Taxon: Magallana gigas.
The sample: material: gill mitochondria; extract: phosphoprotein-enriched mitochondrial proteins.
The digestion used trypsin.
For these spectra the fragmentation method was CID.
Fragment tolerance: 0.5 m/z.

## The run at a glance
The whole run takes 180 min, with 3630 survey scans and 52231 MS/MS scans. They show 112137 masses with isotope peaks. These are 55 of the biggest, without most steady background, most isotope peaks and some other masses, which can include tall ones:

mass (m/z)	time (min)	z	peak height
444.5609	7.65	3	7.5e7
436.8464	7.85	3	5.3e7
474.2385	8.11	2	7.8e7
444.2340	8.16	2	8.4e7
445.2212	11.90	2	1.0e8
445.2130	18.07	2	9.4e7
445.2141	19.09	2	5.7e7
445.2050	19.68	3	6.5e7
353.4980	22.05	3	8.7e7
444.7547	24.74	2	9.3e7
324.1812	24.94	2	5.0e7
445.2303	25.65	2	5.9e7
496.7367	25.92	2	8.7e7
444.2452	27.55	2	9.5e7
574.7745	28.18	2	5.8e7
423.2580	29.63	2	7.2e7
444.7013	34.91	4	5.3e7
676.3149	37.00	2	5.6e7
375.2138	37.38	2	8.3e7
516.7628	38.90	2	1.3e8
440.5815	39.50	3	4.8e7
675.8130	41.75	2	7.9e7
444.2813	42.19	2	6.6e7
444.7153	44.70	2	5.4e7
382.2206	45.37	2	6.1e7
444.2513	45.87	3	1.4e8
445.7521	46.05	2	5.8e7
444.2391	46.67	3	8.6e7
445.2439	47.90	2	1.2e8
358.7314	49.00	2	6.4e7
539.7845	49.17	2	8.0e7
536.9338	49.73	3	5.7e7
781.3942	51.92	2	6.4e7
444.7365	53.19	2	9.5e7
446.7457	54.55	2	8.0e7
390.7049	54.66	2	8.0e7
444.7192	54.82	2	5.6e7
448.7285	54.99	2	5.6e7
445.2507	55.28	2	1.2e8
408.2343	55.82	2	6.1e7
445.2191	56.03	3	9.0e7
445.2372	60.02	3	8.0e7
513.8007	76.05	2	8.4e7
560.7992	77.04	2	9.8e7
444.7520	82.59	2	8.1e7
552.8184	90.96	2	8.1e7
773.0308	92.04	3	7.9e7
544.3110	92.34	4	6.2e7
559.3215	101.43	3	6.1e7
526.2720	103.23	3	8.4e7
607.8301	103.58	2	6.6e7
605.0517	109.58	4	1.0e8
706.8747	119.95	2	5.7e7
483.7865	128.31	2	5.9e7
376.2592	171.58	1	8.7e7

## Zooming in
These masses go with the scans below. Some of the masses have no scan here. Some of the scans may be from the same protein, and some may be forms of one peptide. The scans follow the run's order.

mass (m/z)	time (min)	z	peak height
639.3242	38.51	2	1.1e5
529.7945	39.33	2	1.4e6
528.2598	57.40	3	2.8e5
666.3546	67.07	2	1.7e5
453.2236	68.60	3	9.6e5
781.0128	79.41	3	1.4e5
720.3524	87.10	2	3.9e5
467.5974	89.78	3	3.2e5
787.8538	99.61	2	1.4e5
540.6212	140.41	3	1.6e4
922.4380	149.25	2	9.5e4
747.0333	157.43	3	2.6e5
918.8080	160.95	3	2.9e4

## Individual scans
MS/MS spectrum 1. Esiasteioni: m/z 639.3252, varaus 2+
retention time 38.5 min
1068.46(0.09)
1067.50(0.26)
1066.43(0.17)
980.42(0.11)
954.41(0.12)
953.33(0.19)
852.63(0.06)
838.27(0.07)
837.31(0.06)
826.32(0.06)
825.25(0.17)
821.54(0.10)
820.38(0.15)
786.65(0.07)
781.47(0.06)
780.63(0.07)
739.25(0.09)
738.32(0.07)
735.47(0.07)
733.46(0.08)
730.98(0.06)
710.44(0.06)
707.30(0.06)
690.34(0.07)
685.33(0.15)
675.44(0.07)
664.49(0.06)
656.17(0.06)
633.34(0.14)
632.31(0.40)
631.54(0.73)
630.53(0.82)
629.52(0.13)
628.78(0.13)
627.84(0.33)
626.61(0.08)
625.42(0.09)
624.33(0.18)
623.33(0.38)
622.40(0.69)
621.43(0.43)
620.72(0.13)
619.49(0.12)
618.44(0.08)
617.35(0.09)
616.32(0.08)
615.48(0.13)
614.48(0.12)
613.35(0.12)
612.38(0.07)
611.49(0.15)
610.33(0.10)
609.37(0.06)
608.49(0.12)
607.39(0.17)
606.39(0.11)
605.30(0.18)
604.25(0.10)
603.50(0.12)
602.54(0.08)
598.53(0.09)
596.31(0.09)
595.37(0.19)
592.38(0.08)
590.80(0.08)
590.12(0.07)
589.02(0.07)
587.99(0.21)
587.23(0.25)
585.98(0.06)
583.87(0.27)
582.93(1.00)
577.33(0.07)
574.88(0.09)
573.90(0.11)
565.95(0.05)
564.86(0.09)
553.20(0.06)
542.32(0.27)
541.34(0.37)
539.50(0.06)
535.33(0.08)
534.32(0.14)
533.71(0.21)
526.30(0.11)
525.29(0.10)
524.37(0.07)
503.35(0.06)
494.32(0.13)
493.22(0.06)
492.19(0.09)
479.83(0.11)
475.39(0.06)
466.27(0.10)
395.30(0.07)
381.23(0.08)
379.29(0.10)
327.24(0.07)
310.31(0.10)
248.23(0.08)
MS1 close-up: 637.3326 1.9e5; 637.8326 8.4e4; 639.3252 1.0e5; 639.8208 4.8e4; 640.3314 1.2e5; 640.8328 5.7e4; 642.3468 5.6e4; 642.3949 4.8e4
Rank 1: LPSC(+57.02)STPSSTLK
Probability: 90%
Protein: Netrin receptor UNC5 (CGI_10026060, K1QEZ7, Magallana gigas)
Labelled peaks:
534.32: y10 2+
582.93: y11 2+
630.53: parent-H2O 2+
632.31: y6
633.34: y6 iso1
733.46: y7
820.38: y8
980.42: y9
1067.50: y10
1068.46: y10 iso1

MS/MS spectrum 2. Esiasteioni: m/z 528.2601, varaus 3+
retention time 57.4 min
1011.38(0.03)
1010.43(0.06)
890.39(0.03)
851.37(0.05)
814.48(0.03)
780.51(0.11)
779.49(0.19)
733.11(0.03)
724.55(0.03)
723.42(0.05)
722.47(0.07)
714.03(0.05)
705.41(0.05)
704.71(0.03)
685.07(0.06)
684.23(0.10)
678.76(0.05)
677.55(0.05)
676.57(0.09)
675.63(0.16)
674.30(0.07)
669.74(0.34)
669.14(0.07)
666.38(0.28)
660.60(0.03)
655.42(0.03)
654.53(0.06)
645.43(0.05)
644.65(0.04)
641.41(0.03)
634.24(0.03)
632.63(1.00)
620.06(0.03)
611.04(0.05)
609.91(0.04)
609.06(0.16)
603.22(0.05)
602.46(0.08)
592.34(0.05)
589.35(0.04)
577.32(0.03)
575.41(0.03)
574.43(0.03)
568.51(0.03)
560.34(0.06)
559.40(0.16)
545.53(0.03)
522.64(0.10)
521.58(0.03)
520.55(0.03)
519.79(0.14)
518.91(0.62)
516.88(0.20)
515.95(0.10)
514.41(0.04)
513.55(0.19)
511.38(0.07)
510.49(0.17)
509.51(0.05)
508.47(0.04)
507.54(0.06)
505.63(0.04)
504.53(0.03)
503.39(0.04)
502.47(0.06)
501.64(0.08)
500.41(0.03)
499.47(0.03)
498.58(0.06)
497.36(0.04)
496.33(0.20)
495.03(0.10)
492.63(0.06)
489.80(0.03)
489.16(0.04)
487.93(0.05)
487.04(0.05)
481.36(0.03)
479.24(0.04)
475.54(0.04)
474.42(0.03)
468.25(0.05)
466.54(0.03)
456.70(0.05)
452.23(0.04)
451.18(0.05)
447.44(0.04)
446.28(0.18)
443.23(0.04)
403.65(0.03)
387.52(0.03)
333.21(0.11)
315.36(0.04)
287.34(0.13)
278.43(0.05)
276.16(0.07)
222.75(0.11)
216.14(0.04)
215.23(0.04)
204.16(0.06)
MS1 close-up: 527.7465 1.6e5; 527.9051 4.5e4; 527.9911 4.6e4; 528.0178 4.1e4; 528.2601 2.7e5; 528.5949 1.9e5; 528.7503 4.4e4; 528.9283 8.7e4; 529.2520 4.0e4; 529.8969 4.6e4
Rank 1: no reliable match

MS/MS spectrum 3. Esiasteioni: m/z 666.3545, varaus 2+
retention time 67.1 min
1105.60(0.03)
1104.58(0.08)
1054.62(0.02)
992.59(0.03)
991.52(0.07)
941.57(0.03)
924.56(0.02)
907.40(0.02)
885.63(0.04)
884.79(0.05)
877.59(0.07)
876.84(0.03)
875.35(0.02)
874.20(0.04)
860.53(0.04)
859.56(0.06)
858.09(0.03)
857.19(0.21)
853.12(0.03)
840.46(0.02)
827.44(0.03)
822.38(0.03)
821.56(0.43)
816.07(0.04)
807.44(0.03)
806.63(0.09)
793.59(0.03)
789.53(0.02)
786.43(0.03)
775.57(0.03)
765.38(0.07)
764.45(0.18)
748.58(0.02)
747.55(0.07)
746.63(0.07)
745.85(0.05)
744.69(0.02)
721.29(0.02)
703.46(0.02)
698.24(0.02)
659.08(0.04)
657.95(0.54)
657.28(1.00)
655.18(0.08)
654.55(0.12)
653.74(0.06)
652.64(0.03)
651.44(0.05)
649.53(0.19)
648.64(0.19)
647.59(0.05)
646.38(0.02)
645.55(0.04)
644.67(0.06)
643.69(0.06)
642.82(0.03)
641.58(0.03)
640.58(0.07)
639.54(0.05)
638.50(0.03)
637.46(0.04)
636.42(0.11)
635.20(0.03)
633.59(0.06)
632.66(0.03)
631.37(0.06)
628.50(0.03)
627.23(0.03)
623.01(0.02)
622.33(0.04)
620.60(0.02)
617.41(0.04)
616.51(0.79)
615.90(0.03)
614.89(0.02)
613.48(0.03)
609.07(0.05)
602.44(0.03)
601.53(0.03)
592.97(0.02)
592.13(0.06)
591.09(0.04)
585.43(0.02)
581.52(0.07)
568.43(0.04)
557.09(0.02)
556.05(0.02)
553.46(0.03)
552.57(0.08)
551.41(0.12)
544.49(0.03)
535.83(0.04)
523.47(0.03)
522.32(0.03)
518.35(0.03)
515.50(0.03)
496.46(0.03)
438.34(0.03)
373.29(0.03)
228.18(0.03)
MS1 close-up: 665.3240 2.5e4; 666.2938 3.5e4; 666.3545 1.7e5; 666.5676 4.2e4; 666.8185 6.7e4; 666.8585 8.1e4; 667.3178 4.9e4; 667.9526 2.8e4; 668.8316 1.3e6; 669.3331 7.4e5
Rank 1: QVLNIQNNFNK
Probability: 99%
Protein: Netrin receptor UNC5 (CGI_10026060, K1QEZ7, Magallana gigas)
Labelled peaks:
228.18: b2
438.34: b4-NH3
522.32: y4
551.41: b5-NH3
568.43: b5
636.42: y5
637.46: y5 iso1
657.28: parent-H2O 2+
764.45: y6
765.38: y6 iso1
793.59: b7-NH3
877.59: y7
924.56: b8
991.52: y8
992.59: y8 iso1
1054.62: b9-NH3
1104.58: y9
1105.60: y9 iso1

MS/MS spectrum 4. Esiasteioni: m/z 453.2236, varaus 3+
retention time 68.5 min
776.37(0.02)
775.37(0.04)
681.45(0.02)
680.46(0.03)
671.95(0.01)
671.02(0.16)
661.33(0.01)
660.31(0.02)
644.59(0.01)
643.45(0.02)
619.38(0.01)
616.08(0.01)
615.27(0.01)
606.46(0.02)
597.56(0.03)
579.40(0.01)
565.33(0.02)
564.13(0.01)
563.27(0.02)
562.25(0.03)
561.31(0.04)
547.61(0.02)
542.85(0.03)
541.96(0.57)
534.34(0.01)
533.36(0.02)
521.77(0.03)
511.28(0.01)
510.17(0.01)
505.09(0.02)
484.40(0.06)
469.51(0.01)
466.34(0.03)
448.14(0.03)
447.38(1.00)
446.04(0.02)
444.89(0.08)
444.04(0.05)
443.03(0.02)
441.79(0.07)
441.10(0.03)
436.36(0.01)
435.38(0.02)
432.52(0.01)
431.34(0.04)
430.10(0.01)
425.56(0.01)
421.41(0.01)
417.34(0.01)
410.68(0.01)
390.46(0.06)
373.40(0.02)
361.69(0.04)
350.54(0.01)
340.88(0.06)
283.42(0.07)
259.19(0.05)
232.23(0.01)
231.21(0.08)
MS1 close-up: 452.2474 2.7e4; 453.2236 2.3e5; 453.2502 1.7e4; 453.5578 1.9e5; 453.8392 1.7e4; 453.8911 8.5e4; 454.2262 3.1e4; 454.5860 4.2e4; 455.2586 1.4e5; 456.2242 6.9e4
Rank 1: none found

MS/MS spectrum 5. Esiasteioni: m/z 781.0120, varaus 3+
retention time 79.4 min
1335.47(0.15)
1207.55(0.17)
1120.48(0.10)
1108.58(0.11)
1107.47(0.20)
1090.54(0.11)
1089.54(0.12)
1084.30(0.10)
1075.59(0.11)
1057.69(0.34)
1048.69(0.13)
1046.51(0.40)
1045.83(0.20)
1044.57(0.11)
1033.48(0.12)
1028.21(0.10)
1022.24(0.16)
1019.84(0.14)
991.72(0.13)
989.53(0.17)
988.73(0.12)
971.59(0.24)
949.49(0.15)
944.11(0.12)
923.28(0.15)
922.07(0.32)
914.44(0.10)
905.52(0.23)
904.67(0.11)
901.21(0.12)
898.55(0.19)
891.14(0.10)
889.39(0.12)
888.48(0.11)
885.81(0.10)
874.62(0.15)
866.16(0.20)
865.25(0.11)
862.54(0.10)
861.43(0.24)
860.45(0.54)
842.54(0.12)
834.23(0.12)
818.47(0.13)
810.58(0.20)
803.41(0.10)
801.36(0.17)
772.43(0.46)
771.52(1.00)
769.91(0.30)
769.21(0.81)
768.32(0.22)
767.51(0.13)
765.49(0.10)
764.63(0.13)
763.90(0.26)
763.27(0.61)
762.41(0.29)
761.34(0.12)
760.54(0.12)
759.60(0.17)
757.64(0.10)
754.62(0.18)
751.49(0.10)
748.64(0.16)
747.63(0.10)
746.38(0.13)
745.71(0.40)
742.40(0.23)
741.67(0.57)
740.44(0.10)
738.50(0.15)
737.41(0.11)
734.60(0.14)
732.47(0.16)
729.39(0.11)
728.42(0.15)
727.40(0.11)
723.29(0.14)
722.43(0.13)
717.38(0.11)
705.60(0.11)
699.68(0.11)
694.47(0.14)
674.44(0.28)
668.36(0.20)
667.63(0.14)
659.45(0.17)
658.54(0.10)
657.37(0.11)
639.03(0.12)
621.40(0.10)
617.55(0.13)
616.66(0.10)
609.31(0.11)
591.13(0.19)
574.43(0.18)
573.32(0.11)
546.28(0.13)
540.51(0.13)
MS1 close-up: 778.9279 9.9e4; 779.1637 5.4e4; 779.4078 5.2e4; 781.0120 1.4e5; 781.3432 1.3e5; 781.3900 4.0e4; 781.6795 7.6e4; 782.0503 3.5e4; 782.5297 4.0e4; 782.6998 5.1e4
Rank 1: YSDDIQHTFSTGEGEQEIER
Probability: 99%
Protein: Oxysterol-binding protein (A0A8W8N4I2, Magallana gigas)
Labelled peaks:
546.28: y4
574.43: y10 2+
674.44: y5
722.43: b6
741.67: b13 2+ or y13 2+
769.91: b14 2+
803.41: y6
810.58: y14 2+
860.45: y7
861.43: y7 iso1
874.62: y15 2+
898.55: b16 2+
988.73: y17 2+
989.53: y8
1046.51: y9
1089.54: y19 2+ or b9-H2O
1107.47: b9
1108.58: b9 iso1

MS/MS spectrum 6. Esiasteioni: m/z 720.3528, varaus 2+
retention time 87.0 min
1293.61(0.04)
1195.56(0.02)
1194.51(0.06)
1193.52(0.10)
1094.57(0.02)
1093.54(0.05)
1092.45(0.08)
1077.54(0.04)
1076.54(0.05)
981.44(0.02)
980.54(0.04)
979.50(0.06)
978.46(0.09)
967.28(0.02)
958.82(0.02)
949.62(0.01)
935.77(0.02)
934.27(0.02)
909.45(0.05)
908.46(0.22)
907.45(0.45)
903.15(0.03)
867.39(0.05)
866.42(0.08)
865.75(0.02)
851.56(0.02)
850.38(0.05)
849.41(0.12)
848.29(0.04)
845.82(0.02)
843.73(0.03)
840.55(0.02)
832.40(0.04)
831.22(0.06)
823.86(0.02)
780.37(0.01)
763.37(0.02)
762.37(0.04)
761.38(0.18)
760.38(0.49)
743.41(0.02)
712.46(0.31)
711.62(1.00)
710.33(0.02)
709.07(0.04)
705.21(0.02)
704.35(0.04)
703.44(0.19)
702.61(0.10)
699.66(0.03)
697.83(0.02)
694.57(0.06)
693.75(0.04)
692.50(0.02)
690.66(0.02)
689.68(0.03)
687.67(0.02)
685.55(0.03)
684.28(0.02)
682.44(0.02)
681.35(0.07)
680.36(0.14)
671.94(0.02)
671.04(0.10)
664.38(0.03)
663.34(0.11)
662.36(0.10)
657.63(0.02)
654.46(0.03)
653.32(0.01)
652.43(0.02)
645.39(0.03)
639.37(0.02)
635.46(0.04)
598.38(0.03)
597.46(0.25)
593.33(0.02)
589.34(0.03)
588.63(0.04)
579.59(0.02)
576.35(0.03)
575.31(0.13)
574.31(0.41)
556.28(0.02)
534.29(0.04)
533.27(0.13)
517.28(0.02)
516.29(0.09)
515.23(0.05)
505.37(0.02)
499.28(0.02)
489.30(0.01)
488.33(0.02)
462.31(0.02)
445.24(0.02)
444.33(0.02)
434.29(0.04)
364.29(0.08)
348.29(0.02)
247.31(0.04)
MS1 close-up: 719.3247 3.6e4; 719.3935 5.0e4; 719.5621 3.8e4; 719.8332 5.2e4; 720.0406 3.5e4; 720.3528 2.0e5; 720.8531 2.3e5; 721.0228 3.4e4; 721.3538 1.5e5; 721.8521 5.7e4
Rank 1: VFTNAFGEPLGC(+57.02)K
Probability: 99%
Protein: Allene oxide synthase-lipoxygenase protein (A0A8W8LDK4, Magallana gigas)
Labelled peaks:
348.29: b3
364.29: y3
434.29: a4
445.24: b4-NH3
505.37: a5
515.23: b5-H2O
516.29: b5-NH3
517.28: b5-NH3 iso1
533.27: b5
534.29: b5 iso1
574.31: y5
575.31: y5 iso1
597.46: y11 2+
662.36: b6-H2O
663.34: b6-NH3
664.38: b6-NH3 iso1
671.04: y12 2+
680.36: b6
681.35: b6 iso1
703.44: y6
704.35: y6 iso1
711.62: parent-H2O 2+
760.38: y7
761.38: y7 iso1
849.41: b8-NH3
850.38: b8-NH3 iso1
866.42: b8
867.39: b8 iso1
907.45: y8
908.46: y8 iso1
978.46: y9
979.50: y9 iso1
1076.54: b10
1077.54: b10 iso1
1092.45: y10
1093.54: y10 iso1
1193.52: y11
1194.51: y11 iso1
1293.61: b12

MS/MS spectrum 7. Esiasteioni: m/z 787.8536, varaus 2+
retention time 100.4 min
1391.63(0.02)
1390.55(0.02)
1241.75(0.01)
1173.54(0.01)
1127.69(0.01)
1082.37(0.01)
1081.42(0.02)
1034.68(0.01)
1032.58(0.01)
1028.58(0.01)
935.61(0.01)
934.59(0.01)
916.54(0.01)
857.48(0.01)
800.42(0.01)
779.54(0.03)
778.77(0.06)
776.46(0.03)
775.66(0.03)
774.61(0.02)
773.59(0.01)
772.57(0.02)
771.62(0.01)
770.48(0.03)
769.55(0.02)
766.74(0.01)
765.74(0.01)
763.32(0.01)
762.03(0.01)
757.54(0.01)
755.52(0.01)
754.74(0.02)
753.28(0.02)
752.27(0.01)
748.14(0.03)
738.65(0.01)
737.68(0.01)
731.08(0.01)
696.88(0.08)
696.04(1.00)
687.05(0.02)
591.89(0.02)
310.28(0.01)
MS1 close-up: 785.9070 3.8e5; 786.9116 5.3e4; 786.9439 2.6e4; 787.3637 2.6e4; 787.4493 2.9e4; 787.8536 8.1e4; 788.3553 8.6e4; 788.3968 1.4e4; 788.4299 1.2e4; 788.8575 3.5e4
Rank 1: AIPDDEQFSFDYK
Probability: 99%
Protein: Allene oxide synthase-lipoxygenase protein (A0A8W8LDK4, Magallana gigas)
Labelled peaks:
696.04: y11 2+
778.77: parent-H2O 2+
1390.55: y11
1391.63: y11 iso1

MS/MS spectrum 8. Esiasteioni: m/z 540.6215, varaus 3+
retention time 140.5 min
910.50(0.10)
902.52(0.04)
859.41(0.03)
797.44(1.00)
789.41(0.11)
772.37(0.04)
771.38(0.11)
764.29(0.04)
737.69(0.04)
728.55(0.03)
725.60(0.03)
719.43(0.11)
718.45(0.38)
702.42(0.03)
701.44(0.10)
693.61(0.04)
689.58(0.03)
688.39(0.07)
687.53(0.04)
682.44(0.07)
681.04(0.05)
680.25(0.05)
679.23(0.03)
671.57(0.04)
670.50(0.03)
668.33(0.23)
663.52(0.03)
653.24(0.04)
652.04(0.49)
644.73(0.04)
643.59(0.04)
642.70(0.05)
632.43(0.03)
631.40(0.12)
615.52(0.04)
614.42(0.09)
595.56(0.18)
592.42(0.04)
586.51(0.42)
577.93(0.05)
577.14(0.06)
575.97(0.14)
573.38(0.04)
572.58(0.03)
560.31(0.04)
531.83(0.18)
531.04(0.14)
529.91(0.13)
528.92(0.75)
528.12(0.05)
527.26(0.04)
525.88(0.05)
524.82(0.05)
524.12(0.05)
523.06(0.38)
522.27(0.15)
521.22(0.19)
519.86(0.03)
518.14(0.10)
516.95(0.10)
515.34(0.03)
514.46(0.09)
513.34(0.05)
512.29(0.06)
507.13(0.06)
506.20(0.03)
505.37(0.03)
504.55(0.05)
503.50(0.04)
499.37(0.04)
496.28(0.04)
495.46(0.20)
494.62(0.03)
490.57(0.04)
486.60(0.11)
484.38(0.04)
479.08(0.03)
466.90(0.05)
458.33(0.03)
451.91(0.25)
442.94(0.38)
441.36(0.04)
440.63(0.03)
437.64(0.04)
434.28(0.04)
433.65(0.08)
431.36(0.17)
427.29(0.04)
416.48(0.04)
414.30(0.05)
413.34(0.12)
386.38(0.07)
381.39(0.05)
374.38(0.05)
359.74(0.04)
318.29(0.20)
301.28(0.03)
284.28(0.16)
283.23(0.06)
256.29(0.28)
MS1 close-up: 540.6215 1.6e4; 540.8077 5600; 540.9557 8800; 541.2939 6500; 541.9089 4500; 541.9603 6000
Rank 1: QSELTETISSLLGNK
Probability: 99%
Protein: Rap1 GTPase-GDP dissociation stimulator 1-B (A0A8W8HZ63, Magallana gigas)
Labelled peaks:
318.29: y3
413.34: y4-H2O
431.36: y4
442.94: b8-H2O 2+
451.91: b8 2+
458.33: b4
495.46: b9 2+
586.51: b11-H2O 2+
595.56: b11 2+
614.42: y6-NH3
615.52: y6-NH3 iso1
631.40: y6
632.43: y6 iso1
652.04: b12 2+
688.39: b6
689.58: b6 iso1
718.45: y7
719.43: y7 iso1
771.38: b7-H2O
772.37: b7-H2O iso1
789.41: b7
902.52: b8

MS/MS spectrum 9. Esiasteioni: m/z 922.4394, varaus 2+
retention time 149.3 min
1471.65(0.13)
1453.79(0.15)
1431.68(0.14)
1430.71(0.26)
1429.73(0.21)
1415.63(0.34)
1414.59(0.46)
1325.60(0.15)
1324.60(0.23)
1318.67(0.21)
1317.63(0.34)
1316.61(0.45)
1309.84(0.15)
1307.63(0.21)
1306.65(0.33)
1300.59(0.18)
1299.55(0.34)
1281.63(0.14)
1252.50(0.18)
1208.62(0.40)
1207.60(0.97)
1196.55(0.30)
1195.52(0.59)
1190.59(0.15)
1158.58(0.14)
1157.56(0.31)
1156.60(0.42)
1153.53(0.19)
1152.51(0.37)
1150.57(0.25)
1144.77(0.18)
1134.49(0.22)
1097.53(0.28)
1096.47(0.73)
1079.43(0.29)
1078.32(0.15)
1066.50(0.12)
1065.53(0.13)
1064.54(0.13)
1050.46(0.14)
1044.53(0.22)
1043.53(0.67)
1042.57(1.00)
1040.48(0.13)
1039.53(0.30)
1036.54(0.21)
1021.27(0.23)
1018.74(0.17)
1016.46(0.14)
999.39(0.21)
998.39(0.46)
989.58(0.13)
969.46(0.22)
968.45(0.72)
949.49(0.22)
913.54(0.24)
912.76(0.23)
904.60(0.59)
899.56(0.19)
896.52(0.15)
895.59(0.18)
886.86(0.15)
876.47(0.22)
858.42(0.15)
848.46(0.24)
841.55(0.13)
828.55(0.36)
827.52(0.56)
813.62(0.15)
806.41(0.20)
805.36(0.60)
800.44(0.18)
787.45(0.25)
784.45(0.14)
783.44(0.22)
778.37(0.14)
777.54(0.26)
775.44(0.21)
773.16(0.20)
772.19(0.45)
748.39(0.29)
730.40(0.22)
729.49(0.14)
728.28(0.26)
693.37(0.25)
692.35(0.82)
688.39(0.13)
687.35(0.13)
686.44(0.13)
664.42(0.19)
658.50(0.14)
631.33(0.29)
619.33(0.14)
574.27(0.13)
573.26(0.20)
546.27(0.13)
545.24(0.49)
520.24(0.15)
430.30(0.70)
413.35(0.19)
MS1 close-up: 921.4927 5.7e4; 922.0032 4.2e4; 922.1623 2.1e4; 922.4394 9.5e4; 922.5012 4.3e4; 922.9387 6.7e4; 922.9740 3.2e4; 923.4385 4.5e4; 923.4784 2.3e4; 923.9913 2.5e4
Rank 1: SLGDFEVQYIFDPDAK
Probability: 99%
Protein: Allene oxide synthase-lipoxygenase protein (A0A8W8LDK4, Magallana gigas)
Labelled peaks:
430.30: y4
520.24: b5
545.24: y5
546.27: y5 iso1
692.35: y6
693.37: y6 iso1
730.40: b7-H2O
748.39: b7
805.36: y7
806.41: y7 iso1
858.42: b8-H2O
876.47: b8
913.54: parent-H2O 2+
968.45: y8
969.46: y8 iso1
1039.53: b9
1040.48: b9 iso1
1079.43: y9-NH3
1096.47: y9
1097.53: y9 iso1
1134.49: b10-H2O
1152.51: b10
1153.53: b10 iso1
1195.52: y10
1196.55: y10 iso1
1281.63: b11-H2O
1299.55: b11
1300.59: b11 iso1
1324.60: y11
1325.60: y11 iso1
1414.59: b12
1415.63: b12 iso1
1471.65: y12

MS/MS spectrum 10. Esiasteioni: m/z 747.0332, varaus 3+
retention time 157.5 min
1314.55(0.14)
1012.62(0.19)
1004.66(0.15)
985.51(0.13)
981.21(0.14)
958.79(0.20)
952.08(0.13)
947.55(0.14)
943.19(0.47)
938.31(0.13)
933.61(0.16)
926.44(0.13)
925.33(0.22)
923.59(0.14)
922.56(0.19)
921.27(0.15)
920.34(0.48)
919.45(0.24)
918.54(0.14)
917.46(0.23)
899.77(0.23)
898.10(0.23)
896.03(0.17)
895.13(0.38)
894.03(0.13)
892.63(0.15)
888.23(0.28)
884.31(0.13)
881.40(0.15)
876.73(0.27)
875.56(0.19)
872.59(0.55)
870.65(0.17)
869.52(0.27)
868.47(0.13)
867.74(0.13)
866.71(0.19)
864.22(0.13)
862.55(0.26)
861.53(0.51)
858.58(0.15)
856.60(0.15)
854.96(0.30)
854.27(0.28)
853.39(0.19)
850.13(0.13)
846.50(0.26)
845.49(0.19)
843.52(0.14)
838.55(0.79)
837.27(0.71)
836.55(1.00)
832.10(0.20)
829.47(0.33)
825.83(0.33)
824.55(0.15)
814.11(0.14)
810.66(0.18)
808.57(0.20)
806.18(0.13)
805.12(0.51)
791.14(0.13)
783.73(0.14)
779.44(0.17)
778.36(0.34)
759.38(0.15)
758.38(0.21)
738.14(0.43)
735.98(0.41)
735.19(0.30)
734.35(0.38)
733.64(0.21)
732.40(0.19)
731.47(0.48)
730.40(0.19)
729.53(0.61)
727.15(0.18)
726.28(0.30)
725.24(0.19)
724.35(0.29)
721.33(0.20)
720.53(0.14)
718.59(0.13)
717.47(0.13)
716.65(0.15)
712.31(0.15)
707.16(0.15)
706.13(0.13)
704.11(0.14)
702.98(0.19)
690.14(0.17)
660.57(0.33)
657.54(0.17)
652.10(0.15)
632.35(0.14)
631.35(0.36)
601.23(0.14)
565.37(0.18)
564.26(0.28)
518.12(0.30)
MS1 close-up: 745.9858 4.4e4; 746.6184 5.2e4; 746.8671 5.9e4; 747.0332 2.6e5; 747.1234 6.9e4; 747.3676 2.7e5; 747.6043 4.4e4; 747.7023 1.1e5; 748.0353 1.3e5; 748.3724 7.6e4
Rank 1: SDDFVC(+57.02)PVPIALFFINGDGR
Probability: 90%
Protein: Allene oxide synthase-lipoxygenase protein (A0A8W8LDK4, Magallana gigas)
Labelled peaks:
564.26: b5
631.35: y6
632.35: y6 iso1
660.57: y12 2+
724.35: b6
731.47: b13 2+
758.38: y14 2+
778.36: y7
779.44: y7 iso1
805.12: b14 2+
838.55: y15 2+
861.53: b15 2+
888.23: y16 2+
920.34: b8
921.27: b8 iso1
1004.66: b18 2+
1314.55: b12

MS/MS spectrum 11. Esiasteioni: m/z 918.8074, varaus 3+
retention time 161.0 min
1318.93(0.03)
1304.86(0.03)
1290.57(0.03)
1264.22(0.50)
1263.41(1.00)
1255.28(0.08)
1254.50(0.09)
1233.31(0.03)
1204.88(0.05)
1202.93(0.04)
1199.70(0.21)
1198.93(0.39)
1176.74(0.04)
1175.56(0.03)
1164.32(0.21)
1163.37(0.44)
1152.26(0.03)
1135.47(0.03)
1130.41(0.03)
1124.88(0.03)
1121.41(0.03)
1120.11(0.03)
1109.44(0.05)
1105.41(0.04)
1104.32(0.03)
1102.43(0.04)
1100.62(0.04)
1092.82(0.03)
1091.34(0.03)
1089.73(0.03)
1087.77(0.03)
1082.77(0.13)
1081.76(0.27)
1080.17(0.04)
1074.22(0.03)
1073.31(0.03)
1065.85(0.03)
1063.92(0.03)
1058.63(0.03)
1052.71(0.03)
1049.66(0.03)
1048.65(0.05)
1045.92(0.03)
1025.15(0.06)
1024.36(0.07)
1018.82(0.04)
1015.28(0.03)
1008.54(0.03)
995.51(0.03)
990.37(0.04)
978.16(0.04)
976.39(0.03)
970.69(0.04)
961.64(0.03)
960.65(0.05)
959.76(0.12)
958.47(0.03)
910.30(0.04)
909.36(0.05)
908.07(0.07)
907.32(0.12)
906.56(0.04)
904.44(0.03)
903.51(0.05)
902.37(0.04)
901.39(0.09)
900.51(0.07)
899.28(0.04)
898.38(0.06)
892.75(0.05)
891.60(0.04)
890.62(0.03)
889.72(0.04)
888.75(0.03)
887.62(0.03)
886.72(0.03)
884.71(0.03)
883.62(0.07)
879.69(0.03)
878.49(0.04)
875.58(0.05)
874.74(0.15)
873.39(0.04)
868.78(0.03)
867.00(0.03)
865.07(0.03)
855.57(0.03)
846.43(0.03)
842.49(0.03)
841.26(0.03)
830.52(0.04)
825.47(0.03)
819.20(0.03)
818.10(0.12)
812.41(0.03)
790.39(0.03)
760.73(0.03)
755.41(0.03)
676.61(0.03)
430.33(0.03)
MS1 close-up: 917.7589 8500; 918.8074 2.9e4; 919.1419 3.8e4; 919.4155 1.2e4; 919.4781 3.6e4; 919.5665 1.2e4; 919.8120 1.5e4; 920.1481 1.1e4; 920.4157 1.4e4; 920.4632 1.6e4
Rank 1: TQEAYDEAVIGLFDALDKVESILSK
Probability: 99%
Protein: GST C-terminal domain-containing protein (A0A8W8MSH5, Magallana gigas)
Labelled peaks:
430.33: b4
818.10: y15 2+
874.74: y16 2+
903.51: y8
904.44: y8 iso1
959.76: y18 2+
1081.76: y20 2+
1163.37: y21 2+
1198.93: y22 2+
1254.50: y23-H2O 2+ or y23-NH3 2+
1263.41: y23 2+
1290.57: b12

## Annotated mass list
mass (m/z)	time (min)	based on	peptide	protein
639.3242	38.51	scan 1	LPSC(+57.02)STPSSTLK	Netrin receptor UNC5 (K1QEZ7)
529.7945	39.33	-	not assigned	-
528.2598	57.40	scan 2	not assigned	-
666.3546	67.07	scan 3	QVLNIQNNFNK	Netrin receptor UNC5 (K1QEZ7)
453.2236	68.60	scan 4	not assigned	-
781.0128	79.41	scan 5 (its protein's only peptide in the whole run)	YSDDIQHTFSTGEGEQEIER	Oxysterol-binding protein (A0A8W8N4I2) (rests on one peptide)
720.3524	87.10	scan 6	VFTNAFGEPLGC(+57.02)K	Allene oxide synthase-lipoxygenase protein (A0A8W8LDK4)
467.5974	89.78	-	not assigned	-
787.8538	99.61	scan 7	AIPDDEQFSFDYK	Allene oxide synthase-lipoxygenase protein (A0A8W8LDK4)
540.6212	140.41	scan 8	QSELTETISSLLGNK	Rap1 GTPase-GDP dissociation stimulator 1-B (A0A8W8HZ63)
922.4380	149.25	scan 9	SLGDFEVQYIFDPDAK	Allene oxide synthase-lipoxygenase protein (A0A8W8LDK4)
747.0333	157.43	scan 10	SDDFVC(+57.02)PVPIALFFINGDGR	Allene oxide synthase-lipoxygenase protein (A0A8W8LDK4)
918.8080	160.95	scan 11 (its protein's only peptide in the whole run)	TQEAYDEAVIGLFDALDKVESILSK	GST C-terminal domain-containing protein (A0A8W8MSH5) (rests on one peptide)

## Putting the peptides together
- Scans 1 and 3: 2 peptides of Netrin receptor UNC5 (CGI_10026060, K1QEZ7, Magallana gigas). These scans cover residues 772-782 and 785-796 of its 914 residues.
- Scans 6, 7, 9 and 10: 4 peptides of Allene oxide synthase-lipoxygenase protein (A0A8W8LDK4, Magallana gigas). These scans cover residues 166-178, 212-224, 295-314 and 615-630 of its 672 residues.